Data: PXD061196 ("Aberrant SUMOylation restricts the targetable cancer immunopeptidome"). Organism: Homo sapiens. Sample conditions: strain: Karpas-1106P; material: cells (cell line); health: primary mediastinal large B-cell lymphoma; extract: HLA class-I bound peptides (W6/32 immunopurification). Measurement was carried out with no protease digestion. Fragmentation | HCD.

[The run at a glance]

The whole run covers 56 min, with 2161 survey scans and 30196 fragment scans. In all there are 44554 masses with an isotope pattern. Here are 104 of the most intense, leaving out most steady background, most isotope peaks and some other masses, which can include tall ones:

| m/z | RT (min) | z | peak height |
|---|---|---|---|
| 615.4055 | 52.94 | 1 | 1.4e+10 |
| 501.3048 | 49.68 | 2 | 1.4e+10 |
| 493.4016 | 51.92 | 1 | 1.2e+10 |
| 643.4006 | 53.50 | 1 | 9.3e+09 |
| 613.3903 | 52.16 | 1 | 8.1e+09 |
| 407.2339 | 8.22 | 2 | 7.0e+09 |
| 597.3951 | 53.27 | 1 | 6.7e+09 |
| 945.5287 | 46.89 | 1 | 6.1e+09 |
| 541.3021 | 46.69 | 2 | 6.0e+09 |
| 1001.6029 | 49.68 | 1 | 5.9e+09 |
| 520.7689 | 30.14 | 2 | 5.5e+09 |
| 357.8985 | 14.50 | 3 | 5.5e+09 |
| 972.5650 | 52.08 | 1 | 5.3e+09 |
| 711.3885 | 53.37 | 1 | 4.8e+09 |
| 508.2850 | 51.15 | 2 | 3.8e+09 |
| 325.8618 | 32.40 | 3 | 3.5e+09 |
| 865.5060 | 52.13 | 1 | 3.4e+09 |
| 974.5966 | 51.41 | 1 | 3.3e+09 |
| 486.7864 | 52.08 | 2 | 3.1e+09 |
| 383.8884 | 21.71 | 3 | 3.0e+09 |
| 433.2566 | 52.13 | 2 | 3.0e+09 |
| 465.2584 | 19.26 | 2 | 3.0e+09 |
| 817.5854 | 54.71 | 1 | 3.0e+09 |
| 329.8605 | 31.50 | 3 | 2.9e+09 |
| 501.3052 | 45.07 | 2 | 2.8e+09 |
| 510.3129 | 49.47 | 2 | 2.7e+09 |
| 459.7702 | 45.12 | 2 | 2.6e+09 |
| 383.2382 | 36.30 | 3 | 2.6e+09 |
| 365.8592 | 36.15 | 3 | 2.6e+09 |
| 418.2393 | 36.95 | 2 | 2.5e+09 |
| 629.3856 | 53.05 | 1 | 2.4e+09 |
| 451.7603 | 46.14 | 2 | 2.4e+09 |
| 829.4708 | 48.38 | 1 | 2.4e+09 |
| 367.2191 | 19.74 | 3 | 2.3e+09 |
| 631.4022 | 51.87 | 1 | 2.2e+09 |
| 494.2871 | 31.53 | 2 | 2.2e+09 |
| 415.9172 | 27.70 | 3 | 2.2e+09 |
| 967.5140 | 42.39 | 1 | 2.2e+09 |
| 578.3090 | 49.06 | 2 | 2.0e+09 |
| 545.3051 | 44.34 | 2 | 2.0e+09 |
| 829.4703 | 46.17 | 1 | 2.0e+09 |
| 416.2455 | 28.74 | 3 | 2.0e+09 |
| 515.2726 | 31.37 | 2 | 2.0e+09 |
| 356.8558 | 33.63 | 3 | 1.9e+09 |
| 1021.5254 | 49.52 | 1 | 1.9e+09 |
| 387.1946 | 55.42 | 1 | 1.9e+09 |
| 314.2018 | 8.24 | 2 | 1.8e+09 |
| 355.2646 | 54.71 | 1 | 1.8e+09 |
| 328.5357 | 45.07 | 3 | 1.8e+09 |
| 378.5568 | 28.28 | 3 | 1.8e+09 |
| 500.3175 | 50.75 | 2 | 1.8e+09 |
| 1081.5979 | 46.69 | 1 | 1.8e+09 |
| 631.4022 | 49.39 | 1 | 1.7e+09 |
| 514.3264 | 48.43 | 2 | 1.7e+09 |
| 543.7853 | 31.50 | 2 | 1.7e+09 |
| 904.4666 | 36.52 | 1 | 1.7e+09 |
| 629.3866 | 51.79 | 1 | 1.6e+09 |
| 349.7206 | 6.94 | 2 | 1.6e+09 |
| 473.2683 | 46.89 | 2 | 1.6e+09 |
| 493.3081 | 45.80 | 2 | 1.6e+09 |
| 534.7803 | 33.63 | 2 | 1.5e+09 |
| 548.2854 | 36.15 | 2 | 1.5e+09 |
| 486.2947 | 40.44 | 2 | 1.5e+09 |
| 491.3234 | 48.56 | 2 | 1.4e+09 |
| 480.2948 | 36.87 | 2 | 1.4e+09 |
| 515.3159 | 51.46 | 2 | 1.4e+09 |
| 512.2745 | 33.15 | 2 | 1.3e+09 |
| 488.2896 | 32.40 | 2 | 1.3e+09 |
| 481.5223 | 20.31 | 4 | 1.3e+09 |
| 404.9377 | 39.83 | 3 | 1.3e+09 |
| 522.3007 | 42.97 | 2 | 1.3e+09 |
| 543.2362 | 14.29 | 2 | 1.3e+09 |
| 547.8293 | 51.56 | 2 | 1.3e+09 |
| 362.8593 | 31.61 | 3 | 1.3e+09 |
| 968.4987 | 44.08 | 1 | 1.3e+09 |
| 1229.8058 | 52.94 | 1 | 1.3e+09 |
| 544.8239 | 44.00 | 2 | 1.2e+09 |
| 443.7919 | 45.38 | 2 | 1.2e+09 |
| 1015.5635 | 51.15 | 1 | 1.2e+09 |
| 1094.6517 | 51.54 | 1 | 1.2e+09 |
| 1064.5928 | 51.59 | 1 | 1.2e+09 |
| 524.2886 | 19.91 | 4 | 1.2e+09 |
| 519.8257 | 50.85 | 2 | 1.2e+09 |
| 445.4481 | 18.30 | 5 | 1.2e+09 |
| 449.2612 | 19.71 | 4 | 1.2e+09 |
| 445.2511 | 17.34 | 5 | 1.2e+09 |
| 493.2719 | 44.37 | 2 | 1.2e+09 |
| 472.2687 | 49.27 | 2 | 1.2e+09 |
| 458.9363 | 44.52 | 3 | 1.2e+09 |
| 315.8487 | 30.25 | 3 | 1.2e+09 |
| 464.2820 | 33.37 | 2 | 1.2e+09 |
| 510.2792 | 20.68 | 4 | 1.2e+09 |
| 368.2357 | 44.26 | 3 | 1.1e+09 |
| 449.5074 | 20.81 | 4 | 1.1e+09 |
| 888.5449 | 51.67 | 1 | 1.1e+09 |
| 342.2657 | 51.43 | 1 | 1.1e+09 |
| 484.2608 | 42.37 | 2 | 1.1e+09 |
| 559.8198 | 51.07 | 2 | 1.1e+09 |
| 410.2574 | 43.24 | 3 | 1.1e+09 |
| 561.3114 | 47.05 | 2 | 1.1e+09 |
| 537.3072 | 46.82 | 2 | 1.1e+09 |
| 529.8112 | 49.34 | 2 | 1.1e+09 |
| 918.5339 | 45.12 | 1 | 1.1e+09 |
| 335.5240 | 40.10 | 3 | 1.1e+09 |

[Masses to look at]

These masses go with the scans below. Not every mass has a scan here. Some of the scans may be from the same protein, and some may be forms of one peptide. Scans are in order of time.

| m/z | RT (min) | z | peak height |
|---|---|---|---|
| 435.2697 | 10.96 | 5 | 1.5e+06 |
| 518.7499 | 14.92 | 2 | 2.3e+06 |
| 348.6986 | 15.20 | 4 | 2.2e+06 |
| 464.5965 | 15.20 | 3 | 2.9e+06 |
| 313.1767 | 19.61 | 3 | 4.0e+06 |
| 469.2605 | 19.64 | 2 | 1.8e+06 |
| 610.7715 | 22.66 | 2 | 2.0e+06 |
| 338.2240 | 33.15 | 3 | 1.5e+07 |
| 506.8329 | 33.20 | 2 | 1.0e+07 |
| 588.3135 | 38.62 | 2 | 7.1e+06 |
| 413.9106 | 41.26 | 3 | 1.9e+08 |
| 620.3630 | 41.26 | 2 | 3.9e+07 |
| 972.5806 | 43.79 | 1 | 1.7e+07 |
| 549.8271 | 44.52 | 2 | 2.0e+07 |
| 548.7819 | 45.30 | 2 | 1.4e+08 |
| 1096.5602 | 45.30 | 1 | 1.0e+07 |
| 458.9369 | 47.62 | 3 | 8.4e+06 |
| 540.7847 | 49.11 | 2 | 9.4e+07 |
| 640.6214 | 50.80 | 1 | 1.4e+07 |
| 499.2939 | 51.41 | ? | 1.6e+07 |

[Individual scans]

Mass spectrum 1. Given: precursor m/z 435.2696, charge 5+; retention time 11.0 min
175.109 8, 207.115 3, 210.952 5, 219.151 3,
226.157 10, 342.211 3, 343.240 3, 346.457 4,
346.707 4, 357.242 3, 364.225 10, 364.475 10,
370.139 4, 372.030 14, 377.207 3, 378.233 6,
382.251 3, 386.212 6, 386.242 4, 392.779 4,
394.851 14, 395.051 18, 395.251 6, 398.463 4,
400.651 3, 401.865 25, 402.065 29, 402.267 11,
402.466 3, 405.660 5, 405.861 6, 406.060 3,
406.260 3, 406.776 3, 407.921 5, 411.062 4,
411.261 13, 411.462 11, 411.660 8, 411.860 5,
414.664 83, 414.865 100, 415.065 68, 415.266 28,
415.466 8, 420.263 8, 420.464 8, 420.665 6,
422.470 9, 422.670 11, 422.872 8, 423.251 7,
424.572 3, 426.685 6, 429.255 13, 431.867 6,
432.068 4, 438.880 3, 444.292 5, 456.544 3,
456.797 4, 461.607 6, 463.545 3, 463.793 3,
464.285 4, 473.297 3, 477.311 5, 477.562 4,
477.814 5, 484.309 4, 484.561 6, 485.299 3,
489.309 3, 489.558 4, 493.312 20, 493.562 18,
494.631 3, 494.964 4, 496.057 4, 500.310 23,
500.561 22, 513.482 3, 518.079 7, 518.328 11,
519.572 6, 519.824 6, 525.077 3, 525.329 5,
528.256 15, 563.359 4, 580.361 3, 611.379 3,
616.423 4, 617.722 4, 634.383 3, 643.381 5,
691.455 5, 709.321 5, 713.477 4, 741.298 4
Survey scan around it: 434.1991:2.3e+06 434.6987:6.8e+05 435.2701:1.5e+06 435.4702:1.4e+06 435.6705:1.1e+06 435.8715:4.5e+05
First choice: PKRAKAM(ox)KTKEPVKKIFVG, probability 0.90
Protein: Heterogeneous nuclear ribonucleoprotein D0 (HNRNPD, Q14103)
What each peak is: 175.109 [y2]; 226.157 [b2]; 386.242 [b10³⁺]; 422.470 [precursor-CH4SO⁵⁺]; 422.670 [precursor-CH4SO⁵⁺+i]; 422.872 [precursor-CH4SO⁵⁺+2i]; 429.255 [b11³⁺]; 431.867 [precursor-NH3⁵⁺]; 432.068 [precursor-NH3⁵⁺+i]; 444.292 [y8²⁺]; 461.607 [b12³⁺]; 464.285 [b8²⁺]; 494.631 [b13³⁺]; 494.964 [b13³⁺+i]; 563.359 [y5]; 617.722 [b16³⁺]; 643.381 [b11²⁺]; 691.455 [y6]

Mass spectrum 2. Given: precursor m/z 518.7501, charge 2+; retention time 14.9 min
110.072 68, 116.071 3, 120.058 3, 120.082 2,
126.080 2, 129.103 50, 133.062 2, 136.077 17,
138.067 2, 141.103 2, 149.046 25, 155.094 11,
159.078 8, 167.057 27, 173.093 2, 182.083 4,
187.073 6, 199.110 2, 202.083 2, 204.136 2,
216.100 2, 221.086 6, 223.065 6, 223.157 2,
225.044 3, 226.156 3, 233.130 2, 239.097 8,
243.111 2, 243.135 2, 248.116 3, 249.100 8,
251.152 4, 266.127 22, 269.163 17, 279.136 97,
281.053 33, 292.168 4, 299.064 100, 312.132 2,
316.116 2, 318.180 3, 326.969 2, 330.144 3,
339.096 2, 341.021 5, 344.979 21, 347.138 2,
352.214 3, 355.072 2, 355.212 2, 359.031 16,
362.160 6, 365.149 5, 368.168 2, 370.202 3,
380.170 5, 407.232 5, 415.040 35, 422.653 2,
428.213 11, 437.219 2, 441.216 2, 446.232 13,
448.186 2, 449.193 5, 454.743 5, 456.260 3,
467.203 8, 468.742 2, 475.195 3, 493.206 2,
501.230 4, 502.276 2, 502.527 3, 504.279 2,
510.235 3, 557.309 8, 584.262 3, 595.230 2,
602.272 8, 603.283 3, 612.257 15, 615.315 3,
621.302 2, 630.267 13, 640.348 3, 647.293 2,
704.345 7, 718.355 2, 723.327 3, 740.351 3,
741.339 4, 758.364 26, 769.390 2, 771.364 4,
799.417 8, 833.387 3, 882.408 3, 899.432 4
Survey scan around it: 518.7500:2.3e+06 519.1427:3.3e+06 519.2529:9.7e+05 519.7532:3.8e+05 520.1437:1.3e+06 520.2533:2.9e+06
First choice: HQNSYKPY, probability 0.99
Protein: Heterogeneous nuclear ribonucleoprotein D0 (HNRNPD, Q14103)
What each peak is: 110.072 [H immonium]; 136.077 [Y immonium]; 182.083 [y1]; 248.116 [b2-H2O]; 249.100 [b2-NH3]; 266.127 [b2]; 279.136 [y2]; 312.132 [int QNS-H2O]; 330.144 [int QNS]; 347.138 [int NSY-H2O]; 362.160 [b3-H2O]; 365.149 [int NSY]; 380.170 [b3]; 407.232 [y3]; 428.213 [b7²⁺]; 441.216 [y7-H2O²⁺]; 449.193 [b4-H2O]; 467.203 [b4]; 493.206 [int QNSY]; 510.235 [precursor-NH3²⁺]; 602.272 [a5]; 612.257 [b5-H2O]; 630.267 [b5]; 740.351 [b6-H2O]; 741.339 [b6-NH3]; 758.364 [b6]; 882.408 [y7-NH3]; 899.432 [y7]

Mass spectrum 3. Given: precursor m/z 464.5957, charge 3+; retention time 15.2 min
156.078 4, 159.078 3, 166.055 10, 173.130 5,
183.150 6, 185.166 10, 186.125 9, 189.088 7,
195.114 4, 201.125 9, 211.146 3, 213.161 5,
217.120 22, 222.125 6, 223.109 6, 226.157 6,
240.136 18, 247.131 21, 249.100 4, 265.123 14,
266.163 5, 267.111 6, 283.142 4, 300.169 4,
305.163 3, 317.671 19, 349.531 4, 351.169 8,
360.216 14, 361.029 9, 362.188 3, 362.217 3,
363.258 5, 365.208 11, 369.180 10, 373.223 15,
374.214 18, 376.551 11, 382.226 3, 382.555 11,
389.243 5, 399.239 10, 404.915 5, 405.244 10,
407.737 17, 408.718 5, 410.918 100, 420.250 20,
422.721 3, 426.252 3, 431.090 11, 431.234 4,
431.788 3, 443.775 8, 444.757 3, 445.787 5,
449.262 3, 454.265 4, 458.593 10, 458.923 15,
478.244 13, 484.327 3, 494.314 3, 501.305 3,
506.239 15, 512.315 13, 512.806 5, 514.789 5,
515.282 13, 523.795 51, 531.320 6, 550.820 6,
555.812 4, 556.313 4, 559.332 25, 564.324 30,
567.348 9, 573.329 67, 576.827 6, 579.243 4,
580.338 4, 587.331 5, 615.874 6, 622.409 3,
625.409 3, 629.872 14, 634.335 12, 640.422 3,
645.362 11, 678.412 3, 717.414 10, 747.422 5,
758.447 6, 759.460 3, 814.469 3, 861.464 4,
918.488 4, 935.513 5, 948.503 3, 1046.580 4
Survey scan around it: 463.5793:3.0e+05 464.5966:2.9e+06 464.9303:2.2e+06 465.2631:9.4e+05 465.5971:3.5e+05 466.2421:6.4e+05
First choice: (pyro)-QKEHKLNGKVID, probability 0.99
Protein: Heterogeneous nuclear ribonucleoprotein D0 (HNRNPD, Q14103)
What each peak is: 185.166 [int VI-CO]; 186.125 [int GK]; 213.161 [int VI]; 222.125 [b2-H2O]; 223.109 [b2-NH3]; 240.136 [b2]; 247.131 [y2]; 249.100 [int EH-H2O]; 266.163 [y5²⁺]; 267.111 [int EH]; 300.169 [int NGK]; 317.671 [b5²⁺]; 351.169 [b3-H2O]; 365.208 [b6-H2O²⁺]; 369.180 [b3]; 374.214 [b6²⁺]; 399.239 [int NGKV]; 422.721 [b7-NH3²⁺]; 431.234 [b7²⁺]; 443.775 [y8²⁺]; 458.593 [precursor-H2O³⁺]; 458.923 [precursor-NH3³⁺]; 478.244 [a4]; 506.239 [b4]; 514.789 [b9-H2O²⁺]; 515.282 [b9-NH3²⁺]; 523.795 [b9²⁺]; 531.320 [y5]; 564.324 [b10-H2O²⁺]; 573.329 [b10²⁺]; 576.827 [y10²⁺]; 629.872 [b11²⁺]; 634.335 [b5]; 645.362 [y6]; 747.422 [b6]; 758.447 [y7]; 861.464 [b7]; 918.488 [b8]; 1046.580 [b9]

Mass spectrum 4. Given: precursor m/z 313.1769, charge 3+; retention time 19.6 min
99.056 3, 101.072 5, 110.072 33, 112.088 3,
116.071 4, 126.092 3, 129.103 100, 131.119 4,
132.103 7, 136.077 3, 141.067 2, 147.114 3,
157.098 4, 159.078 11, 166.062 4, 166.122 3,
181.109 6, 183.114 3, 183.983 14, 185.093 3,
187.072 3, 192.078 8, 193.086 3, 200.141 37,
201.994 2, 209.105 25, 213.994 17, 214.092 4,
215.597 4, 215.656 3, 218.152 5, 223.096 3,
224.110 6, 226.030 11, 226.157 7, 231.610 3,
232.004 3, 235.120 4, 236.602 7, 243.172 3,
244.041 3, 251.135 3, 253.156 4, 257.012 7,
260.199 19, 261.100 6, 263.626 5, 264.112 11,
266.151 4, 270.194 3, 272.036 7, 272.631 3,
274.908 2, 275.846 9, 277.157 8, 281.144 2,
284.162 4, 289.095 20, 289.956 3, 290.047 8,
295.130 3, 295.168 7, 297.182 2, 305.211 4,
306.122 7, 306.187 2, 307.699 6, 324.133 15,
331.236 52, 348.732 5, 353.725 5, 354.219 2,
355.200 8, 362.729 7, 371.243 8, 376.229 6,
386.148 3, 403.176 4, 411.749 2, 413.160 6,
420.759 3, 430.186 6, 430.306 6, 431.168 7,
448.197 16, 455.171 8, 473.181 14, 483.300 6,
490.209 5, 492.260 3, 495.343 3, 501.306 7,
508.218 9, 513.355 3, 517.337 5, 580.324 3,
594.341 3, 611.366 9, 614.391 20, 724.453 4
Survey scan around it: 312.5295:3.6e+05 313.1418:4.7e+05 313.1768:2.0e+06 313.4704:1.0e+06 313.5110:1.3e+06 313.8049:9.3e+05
First choice: DAHPSVAKI, probability 0.99
Protein: BAG family molecular chaperone regulator 5 (BAG5, Q9UL15)
What each peak is: 110.072 [H immonium]; 132.103 [y1]; 159.078 [a2]; 166.122 [y3²⁺]; 187.072 [b2]; 215.656 [y4²⁺]; 243.172 [y2-NH3]; 260.199 [y2]; 266.151 [int PSV-H2O]; 284.162 [int PSV]; 306.122 [b3-H2O]; 307.699 [y6²⁺]; 324.133 [b3]; 331.236 [y3]; 355.200 [int PSVA]; 376.229 [y7²⁺]; 403.176 [b4-H2O]; 411.749 [y8²⁺]; 430.306 [y4]; 490.209 [b5-H2O]; 508.218 [b5]; 517.337 [y5]; 614.391 [y6]

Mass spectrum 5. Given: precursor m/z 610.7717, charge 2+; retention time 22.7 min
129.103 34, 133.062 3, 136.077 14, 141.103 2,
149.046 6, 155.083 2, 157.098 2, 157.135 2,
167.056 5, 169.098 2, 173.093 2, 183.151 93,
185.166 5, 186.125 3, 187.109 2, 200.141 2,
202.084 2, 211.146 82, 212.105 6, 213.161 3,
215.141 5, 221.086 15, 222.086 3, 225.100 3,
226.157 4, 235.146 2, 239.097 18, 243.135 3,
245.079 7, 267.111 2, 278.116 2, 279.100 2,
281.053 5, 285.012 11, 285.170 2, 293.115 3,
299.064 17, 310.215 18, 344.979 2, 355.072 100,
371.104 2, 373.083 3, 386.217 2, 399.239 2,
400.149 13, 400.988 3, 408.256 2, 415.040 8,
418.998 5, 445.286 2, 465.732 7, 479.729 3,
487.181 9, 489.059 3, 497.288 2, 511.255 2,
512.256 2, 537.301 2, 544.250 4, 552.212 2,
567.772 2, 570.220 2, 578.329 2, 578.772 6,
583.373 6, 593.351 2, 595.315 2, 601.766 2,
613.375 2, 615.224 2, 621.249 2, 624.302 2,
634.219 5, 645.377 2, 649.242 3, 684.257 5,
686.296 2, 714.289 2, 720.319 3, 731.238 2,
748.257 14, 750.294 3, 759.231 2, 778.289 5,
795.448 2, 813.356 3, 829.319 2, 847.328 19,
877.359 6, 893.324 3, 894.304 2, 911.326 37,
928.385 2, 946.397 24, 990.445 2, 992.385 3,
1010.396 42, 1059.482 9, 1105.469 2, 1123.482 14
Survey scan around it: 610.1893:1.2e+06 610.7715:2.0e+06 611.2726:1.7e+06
First choice: PLVYNM(ox)SHED, probability 0.99
Protein: 26S proteasome regulatory subunit 10B (PSMC6, P62333)
What each peak is: 136.077 [Y immonium]; 183.151 [a2]; 185.166 [int LV-CO]; 211.146 [b2]; 213.161 [int LV]; 225.100 [int SH]; 245.079 [y2-H2O]; 267.111 [int HE]; 278.116 [int YN]; 310.215 [b3]; 400.149 [y3]; 479.729 [b8²⁺]; 487.181 [y4]; 544.250 [b9²⁺]; 570.220 [y5-CH4SO]; 578.772 [precursor-CH4SO²⁺]; 601.766 [precursor-H2O²⁺]; 634.219 [y5]; 731.238 [y6-NH3]; 748.257 [y6]; 847.328 [y7-CH4SO]; 894.304 [y7-NH3]; 911.326 [y7]; 946.397 [y8-CH4SO]; 992.385 [y8-H2O]; 1010.396 [y8]; 1059.482 [y9-CH4SO]; 1105.469 [y9-H2O]; 1123.482 [y9]

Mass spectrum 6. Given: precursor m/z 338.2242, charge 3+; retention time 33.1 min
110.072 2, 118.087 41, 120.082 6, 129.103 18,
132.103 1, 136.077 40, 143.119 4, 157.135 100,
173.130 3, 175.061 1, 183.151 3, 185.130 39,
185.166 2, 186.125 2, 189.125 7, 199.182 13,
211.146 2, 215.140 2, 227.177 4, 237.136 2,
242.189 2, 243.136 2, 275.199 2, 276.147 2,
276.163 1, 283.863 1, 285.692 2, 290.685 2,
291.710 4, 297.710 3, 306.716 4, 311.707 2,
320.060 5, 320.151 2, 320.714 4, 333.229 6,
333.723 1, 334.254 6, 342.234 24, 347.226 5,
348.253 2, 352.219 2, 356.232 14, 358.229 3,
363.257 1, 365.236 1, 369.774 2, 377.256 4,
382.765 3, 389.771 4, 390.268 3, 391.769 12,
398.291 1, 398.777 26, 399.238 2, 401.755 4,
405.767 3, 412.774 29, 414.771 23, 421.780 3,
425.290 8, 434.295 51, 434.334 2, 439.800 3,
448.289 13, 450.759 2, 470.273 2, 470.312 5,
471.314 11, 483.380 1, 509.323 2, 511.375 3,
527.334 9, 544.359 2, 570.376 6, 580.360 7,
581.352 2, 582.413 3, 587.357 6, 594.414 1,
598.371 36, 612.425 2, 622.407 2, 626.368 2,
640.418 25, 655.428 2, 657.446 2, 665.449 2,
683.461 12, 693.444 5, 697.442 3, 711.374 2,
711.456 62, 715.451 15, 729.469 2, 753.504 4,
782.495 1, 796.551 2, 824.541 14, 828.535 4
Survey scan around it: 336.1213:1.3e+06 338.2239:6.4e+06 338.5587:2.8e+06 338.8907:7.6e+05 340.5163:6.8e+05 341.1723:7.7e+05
First choice: ALLKRLEAV, probability 0.99
Protein: Cilia- and flagella-associated protein 97 (CFAP97, Q9P2B7)
What each peak is: 118.087 [y1]; 157.135 [a2]; 185.130 [b2]; 189.125 [y2]; 291.710 [b5²⁺]; 348.253 [b6²⁺]; 358.229 [y6²⁺]; 398.291 [int LKR]; 399.238 [int RLE]; 405.767 [y7-H2O²⁺]; 412.774 [b7²⁺]; 414.771 [y7²⁺]; 448.289 [b8²⁺]; 470.273 [int RLEA]; 471.314 [y8²⁺]; 511.375 [int LLKR]; 527.334 [int KRLE]; 582.413 [b5]; 587.357 [y5]; 697.442 [y6-H2O]; 715.451 [y6]; 796.551 [a7]; 824.541 [b7]; 828.535 [y7]

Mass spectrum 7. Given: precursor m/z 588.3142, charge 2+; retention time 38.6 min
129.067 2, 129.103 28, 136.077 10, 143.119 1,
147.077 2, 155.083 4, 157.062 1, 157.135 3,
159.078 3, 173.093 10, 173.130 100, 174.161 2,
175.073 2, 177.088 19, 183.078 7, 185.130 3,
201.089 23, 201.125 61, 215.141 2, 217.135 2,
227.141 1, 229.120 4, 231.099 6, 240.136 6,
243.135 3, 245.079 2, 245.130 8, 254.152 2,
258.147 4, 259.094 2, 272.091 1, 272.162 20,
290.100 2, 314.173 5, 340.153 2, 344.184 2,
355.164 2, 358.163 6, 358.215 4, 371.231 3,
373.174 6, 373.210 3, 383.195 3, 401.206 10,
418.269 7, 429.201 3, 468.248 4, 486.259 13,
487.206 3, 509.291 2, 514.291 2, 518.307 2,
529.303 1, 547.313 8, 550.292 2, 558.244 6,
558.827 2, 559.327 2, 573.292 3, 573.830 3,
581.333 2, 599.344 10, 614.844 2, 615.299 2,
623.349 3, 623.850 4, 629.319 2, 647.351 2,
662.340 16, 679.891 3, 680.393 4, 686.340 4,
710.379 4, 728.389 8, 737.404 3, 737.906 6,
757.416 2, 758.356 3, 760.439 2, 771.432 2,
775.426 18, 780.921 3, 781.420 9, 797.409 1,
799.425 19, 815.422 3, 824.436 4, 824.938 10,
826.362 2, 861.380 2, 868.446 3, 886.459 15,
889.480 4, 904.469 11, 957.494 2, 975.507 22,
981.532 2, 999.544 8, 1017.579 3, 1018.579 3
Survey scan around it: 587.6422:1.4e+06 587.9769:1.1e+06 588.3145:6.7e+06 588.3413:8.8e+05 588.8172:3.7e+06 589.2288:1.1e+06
First choice: SLAELDEKISA, probability 0.99
Protein: MAP3K12-binding inhibitory protein 1 (MBIP, Q9NS73)
What each peak is: 157.135 [int LA-CO]; 159.078 [y2-H2O]; 173.093 [int AE-CO]; 173.130 [a2]; 177.088 [y2]; 183.078 [int AE-H2O]; 185.130 [int LA]; 201.089 [int AE]; 201.125 [b2]; 215.141 [int EL-CO]; 229.120 [int LD]; 240.136 [int EK-H2O]; 243.135 [int EL]; 245.079 [int DE]; 254.152 [b3-H2O]; 258.147 [int EK]; 272.162 [b3]; 314.173 [int LAE]; 340.153 [int ELD-H2O]; 355.164 [int DEK-H2O]; 358.163 [int ELD]; 371.231 [int EKI]; 373.174 [int DEK]; 373.210 [a4]; 383.195 [b4-H2O]; 401.206 [b4]; 418.269 [y4]; 429.201 [int AELD]; 486.259 [int LDEK]; 487.206 [int ELDE]; 514.291 [b5]; 529.303 [y5-H2O]; 547.313 [y5]; 629.319 [b6]; 662.340 [y6]; 757.416 [y7-H2O]; 758.356 [b7]; 775.426 [y7]; 868.446 [b8-H2O]; 886.459 [b8]; 904.469 [y8]; 957.494 [y9-H2O]; 975.507 [y9]; 981.532 [b9-H2O]; 999.544 [b9]

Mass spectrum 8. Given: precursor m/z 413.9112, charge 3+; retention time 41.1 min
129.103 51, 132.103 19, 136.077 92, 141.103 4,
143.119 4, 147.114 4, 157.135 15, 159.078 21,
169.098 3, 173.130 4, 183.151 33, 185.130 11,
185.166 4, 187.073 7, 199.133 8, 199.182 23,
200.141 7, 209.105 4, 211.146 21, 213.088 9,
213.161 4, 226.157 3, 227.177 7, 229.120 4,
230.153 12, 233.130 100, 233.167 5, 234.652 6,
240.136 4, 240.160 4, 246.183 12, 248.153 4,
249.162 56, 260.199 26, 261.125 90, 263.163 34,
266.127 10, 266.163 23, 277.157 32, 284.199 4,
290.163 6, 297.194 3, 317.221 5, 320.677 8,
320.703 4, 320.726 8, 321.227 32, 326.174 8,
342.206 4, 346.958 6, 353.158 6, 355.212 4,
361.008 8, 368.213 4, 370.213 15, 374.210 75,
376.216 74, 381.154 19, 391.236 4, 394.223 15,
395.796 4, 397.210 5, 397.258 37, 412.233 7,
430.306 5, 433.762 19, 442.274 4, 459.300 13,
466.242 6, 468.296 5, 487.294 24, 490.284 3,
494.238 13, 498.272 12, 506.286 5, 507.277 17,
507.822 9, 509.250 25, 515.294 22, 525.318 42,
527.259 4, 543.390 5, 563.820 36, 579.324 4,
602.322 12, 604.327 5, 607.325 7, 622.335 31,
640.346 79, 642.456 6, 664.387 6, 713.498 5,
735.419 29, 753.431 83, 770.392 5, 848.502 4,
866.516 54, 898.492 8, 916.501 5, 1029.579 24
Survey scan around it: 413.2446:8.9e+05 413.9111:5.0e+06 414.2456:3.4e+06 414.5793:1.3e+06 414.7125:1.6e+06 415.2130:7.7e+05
First choice: LPYLIDGAHKI, probability 0.99
Protein: Glutathione S-transferase Mu 5 (GSTM5, P46439) (or a close relative)
What each peak is: 132.103 [y1]; 136.077 [Y immonium]; 183.151 [a2]; 199.133 [y3²⁺]; 199.182 [int LI-CO]; 209.105 [int AH]; 211.146 [b2]; 227.177 [int LI]; 229.120 [int ID]; 233.130 [int PY-CO]; 234.652 [y4²⁺]; 249.162 [int YL-CO]; 260.199 [y2]; 261.125 [int PY]; 263.163 [y5²⁺]; 266.127 [int GAH]; 266.163 [int HK]; 277.157 [int YL]; 320.677 [y6²⁺]; 342.206 [int LID]; 368.213 [y7-H2O²⁺]; 374.210 [b3]; 376.216 [y10³⁺]; 381.154 [int DGAH]; 394.223 [int GAHK]; 397.258 [y3]; 433.762 [y8²⁺]; 459.300 [a4]; 468.296 [y4]; 487.294 [b4]; 506.286 [y9-H2O²⁺]; 515.294 [y9²⁺]; 525.318 [y5]; 563.820 [y10²⁺]; 602.322 [int PYLID]; 622.335 [y6-H2O]; 640.346 [y6]; 735.419 [y7-H2O]; 753.431 [y7]; 848.502 [y8-H2O]; 866.516 [y8]; 1029.579 [y9]

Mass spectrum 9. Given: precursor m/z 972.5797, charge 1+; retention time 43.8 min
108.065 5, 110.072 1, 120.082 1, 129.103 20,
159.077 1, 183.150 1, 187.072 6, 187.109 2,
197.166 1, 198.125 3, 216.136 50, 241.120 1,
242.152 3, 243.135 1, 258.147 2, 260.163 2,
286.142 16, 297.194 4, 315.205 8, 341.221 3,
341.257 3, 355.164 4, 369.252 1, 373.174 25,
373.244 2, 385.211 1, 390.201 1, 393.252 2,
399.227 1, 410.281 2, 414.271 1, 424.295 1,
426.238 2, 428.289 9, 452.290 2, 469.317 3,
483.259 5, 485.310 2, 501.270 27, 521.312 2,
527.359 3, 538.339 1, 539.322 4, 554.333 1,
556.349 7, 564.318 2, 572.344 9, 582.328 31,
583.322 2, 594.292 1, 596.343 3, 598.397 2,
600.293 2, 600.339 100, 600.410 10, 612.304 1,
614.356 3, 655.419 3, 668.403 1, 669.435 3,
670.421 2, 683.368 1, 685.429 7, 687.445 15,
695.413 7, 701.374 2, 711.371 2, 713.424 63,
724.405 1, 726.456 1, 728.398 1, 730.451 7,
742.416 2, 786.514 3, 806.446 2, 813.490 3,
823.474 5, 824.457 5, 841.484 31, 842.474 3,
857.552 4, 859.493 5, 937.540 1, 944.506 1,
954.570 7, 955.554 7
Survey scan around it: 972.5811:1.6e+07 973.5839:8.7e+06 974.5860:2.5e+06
First choice: DAVSKVLQI, probability 0.99
Protein: Complement C4-A (C4A, P0C0L4) (or a close relative)
What each peak is: 159.077 [a2]; 187.072 [b2]; 187.109 [int VS]; 198.125 [int SK-H2O]; 216.136 [int SK]; 242.152 [y2-H2O]; 258.147 [a3]; 260.163 [y2]; 286.142 [b3]; 297.194 [int VSK-H2O]; 315.205 [int VSK]; 341.221 [int VLQ]; 341.257 [int KVL]; 355.164 [b4-H2O]; 373.174 [b4]; 373.244 [y3]; 414.271 [int VSKV]; 428.289 [int SKVL]; 469.317 [int KVLQ]; 483.259 [b5-H2O]; 501.270 [b5]; 572.344 [a6]; 582.328 [b6-H2O]; 600.339 [b6]; 600.410 [y5]; 669.435 [y6-H2O]; 670.421 [y6-NH3]; 685.429 [a7]; 687.445 [y6]; 695.413 [b7-H2O]; 713.424 [b7]; 786.514 [y7]; 813.490 [a8]; 823.474 [b8-H2O]; 824.457 [b8-NH3]; 841.484 [b8]; 857.552 [y8]; 954.570 [precursor-H2O]; 955.554 [precursor-NH3]

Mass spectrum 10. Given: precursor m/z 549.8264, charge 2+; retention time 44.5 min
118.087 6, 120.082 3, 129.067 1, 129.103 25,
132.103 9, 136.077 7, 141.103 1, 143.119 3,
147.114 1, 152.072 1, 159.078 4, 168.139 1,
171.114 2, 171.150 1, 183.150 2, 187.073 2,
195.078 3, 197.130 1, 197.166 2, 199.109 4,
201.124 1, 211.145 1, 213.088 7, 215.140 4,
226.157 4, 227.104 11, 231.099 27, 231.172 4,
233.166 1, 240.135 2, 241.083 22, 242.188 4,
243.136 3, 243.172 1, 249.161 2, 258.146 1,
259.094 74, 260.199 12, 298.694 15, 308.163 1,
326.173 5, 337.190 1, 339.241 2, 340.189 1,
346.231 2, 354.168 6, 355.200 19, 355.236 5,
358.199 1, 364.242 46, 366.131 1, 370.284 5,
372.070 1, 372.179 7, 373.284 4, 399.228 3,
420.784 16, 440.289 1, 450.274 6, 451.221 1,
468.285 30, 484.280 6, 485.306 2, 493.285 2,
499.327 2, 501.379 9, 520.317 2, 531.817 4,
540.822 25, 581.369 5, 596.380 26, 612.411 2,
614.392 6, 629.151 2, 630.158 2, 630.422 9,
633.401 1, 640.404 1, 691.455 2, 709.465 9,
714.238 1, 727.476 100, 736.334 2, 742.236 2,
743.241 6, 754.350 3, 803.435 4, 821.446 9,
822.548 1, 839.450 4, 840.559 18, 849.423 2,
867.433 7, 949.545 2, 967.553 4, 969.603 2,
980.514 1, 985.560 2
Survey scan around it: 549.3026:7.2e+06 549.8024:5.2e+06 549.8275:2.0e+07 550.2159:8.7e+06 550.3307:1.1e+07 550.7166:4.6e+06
First choice: EELPEKLKL, probability 0.99
Protein: Glutathione S-transferase Mu 5 (GSTM5, P46439) (or a close relative)
What each peak is: 132.103 [y1]; 183.150 [int LP-CO]; 199.109 [int PE-CO]; 211.145 [int LP]; 215.140 [int EL-CO]; 227.104 [int PE]; 231.099 [a2]; 240.135 [int EK-H2O]; 241.083 [b2-H2O]; 242.188 [y2-H2O]; 243.136 [int EL]; 243.172 [y2-NH3]; 258.146 [int EK]; 259.094 [b2]; 260.199 [y2]; 337.190 [int PEK-H2O]; 340.189 [int ELP]; 354.168 [b3-H2O]; 355.200 [int PEK]; 355.236 [y6-H2O²⁺]; 364.242 [y6²⁺]; 370.284 [int KLK]; 372.179 [b3]; 373.284 [y3]; 420.784 [y7²⁺]; 451.221 [b4-H2O]; 468.285 [int LPEK]; 484.280 [b8²⁺]; 485.306 [y8²⁺]; 499.327 [int EKLK]; 501.379 [y4]; 540.822 [precursor-H2O²⁺]; 596.380 [int PEKLK]; 612.411 [y5-H2O]; 630.422 [y5]; 709.465 [y6-H2O]; 727.476 [y6]; 821.446 [b7-H2O]; 822.548 [y7-H2O]; 839.450 [b7]; 840.559 [y7]; 949.545 [b8-H2O]; 967.553 [b8]; 969.603 [y8]

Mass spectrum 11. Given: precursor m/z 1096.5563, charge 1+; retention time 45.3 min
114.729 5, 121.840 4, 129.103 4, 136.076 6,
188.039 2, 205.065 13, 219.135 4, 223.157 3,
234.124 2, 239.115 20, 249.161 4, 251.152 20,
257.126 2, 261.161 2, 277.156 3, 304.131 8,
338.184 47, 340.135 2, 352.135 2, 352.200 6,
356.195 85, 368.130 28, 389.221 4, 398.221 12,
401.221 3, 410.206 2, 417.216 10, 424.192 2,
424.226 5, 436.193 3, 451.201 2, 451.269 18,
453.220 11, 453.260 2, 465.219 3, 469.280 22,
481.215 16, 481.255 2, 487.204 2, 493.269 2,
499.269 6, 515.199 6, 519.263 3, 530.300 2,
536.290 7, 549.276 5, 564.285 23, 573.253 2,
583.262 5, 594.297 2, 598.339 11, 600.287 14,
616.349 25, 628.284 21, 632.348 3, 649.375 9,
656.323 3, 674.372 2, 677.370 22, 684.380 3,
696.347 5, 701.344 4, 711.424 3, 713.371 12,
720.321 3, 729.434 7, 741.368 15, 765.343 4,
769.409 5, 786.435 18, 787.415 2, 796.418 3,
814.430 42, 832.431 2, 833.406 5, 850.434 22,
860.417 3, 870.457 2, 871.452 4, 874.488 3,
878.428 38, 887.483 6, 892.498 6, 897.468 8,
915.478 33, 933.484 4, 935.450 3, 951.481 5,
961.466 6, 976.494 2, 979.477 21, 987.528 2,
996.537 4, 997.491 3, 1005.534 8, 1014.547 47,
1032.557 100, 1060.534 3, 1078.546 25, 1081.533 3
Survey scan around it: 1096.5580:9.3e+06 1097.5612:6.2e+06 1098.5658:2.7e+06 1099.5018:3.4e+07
First choice: GM(ox)YIFLHTV, probability 0.99
Protein: ORM1-like protein 3 (ORMDL3, Q8N138)
What each peak is: 136.076 [Y immonium]; 205.065 [b2]; 219.135 [y2]; 304.131 [b3-CH4SO]; 338.184 [y3-H2O]; 340.135 [a3]; 352.200 [int LHT]; 356.195 [y3]; 368.130 [b3]; 398.221 [int FLH]; 417.216 [b4-CH4SO]; 424.192 [int M(ox)YI]; 424.226 [int YIF]; 451.269 [y4-H2O]; 453.220 [a4]; 469.280 [y4]; 481.215 [b4]; 499.269 [int FLHT]; 564.285 [b5-CH4SO]; 598.339 [y5-H2O]; 600.287 [a5]; 616.349 [y5]; 628.284 [b5]; 677.370 [b6-CH4SO]; 711.424 [y6-H2O]; 713.371 [a6]; 729.434 [y6]; 741.368 [b6]; 814.430 [b7-CH4SO]; 850.434 [a7]; 860.417 [b7-H2O]; 874.488 [y7-H2O]; 878.428 [b7]; 892.498 [y7]; 915.478 [b8-CH4SO]; 951.481 [a8]; 961.466 [b8-H2O]; 979.477 [b8]; 1032.557 [precursor-CH4SO]; 1078.546 [precursor-H2O]

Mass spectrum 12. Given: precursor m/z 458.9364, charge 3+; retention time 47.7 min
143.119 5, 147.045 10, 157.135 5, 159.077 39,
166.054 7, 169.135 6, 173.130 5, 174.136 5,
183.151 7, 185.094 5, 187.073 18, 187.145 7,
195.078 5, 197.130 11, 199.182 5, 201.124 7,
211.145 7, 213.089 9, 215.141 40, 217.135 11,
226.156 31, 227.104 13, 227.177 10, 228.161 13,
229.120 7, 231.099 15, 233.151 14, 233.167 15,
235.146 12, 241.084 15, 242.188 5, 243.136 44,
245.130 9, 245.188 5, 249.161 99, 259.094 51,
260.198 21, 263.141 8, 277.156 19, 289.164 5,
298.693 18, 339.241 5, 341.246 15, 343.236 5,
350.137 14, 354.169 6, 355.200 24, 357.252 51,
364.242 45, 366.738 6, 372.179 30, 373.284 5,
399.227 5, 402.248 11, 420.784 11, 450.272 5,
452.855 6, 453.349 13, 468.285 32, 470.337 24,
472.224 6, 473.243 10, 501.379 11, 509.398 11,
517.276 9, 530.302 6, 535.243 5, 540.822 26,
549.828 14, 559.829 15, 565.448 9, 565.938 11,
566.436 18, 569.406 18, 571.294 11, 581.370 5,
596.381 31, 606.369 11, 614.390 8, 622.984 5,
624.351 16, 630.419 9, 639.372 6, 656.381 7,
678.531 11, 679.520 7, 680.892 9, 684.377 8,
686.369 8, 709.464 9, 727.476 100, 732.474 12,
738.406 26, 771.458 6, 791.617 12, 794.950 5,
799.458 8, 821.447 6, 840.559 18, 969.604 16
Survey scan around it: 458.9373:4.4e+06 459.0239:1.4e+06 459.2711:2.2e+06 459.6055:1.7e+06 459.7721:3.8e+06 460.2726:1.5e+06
Compared with scan 10, the neutral mass is about 276.15 Da heavier. Shared peaks include that scan's y3, y4, y5, y6, y6²⁺, y7, y7²⁺ and y8. Moved by the same mass: that scan's b2 to 535.243 (b4 here).
First choice: YLEELPEKLKL, probability 0.99
Protein: Glutathione S-transferase Mu 5 (GSTM5, P46439) (or a close relative)
What each peak is: 187.145 [y3²⁺]; 242.188 [y2-H2O]; 249.161 [a2]; 260.198 [y2]; 277.156 [b2]; 354.169 [int LEE-H2O]; 355.200 [int PEK]; 364.242 [y6²⁺]; 372.179 [int LEE]; 373.284 [y3]; 420.784 [y7²⁺]; 468.285 [int LPEK]; 501.379 [y4]; 535.243 [b4]; 540.822 [y9-H2O²⁺]; 549.828 [y9²⁺]; 596.381 [int PEKLK]; 606.369 [y10²⁺]; 630.419 [y5]; 709.464 [y6-H2O]; 727.476 [y6]; 840.559 [y7]; 969.604 [y8]

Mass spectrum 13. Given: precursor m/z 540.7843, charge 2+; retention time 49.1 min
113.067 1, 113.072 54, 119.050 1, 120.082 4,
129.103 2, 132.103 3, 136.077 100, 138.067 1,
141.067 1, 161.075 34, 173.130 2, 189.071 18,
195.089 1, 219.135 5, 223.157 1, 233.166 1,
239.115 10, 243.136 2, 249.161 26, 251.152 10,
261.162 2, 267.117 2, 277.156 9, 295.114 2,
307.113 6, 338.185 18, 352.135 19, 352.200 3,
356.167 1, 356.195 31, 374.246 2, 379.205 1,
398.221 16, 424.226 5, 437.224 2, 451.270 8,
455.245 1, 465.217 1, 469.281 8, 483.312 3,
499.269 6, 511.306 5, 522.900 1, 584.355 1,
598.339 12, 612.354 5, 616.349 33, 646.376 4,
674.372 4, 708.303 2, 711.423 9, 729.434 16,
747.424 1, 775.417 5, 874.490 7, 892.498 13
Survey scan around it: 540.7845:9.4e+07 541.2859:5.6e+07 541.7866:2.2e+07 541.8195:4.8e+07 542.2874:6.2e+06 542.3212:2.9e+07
Relative to scan 11, the neutral mass is about 15.99 Da lighter. Recurring here: that scan's y2, y3, y4, y5, y6 and y7. Moved by the same mass: that scan's b2 to 189.071, b3 to 352.135, b4 to 465.217.
First choice: GMYIFLHTV, probability 0.99
Protein: ORM1-like protein 3 (ORMDL3, Q8N138)
What each peak is: 120.082 [F immonium]; 136.077 [Y immonium]; 161.075 [a2]; 189.071 [b2]; 219.135 [y2]; 223.157 [int LH-CO]; 233.166 [int IF-CO]; 239.115 [int HT]; 249.161 [int YI-CO]; 251.152 [int LH]; 261.162 [int IF]; 267.117 [int MY-CO]; 277.156 [int YI]; 295.114 [int MY]; 338.185 [y3-H2O]; 352.135 [b3]; 352.200 [int LHT]; 356.195 [y3]; 374.246 [int IFL]; 398.221 [int FLH]; 424.226 [int YIF]; 437.224 [a4]; 451.270 [y4-H2O]; 465.217 [b4]; 469.281 [y4]; 499.269 [int FLHT]; 511.306 [int IFLH]; 598.339 [y5-H2O]; 616.349 [y5]; 711.423 [y6-H2O]; 729.434 [y6]; 874.490 [y7-H2O]; 892.498 [y7]

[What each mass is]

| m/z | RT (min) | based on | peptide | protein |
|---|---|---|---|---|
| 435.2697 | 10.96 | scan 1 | PKRAKAM(ox)KTKEPVKKIFVG | HNRNPD |
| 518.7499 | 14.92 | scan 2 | HQNSYKPY | HNRNPD |
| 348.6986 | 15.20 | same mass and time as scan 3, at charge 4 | (pyro)-QKEHKLNGKVID | HNRNPD |
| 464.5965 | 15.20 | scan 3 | (pyro)-QKEHKLNGKVID | HNRNPD |
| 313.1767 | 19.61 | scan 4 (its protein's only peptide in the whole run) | DAHPSVAKI | BAG5 (rests on one peptide) |
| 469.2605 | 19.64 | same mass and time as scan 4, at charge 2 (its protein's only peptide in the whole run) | DAHPSVAKI | BAG5 (rests on one peptide) |
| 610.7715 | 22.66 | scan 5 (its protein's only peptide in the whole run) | PLVYNM(ox)SHED | PSMC6 (rests on one peptide) |
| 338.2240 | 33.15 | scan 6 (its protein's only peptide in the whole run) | ALLKRLEAV | CFAP97 (rests on one peptide) |
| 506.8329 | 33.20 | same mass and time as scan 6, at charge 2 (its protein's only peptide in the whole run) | ALLKRLEAV | CFAP97 (rests on one peptide) |
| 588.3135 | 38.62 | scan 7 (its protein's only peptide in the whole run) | SLAELDEKISA | MBIP (rests on one peptide) |
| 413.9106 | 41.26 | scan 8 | LPYLIDGAHKI | GSTM5 (or a close relative) |
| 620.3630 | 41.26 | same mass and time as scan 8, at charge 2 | LPYLIDGAHKI | GSTM5 (or a close relative) |
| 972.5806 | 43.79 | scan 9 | DAVSKVLQI | C4A (or a close relative) |
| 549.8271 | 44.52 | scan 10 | EELPEKLKL | GSTM5 (or a close relative) |
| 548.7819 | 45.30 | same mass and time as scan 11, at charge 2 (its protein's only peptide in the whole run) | GM(ox)YIFLHTV | ORMDL3 (rests on one peptide) |
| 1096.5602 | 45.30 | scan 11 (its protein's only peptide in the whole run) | GM(ox)YIFLHTV | ORMDL3 (rests on one peptide) |
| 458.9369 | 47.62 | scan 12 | YLEELPEKLKL | GSTM5 (or a close relative) |
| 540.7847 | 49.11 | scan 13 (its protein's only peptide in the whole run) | GMYIFLHTV | ORMDL3 (rests on one peptide) |
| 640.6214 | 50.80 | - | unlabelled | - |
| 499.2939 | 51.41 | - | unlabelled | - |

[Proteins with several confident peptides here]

- Scans 1, 2 and 3: 3 peptides of Heterogeneous nuclear ribonucleoprotein D0 (HNRNPD, Q14103). These scans cover residues 157-187 and 348-355 of its 355 residues.
- Scans 8, 10 and 12: 3 peptides of Glutathione S-transferase Mu 5 (GSTM5, P46439). These scans cover residues 60-70 and 127-137 of its 218 residues. Each could also come from a close relative.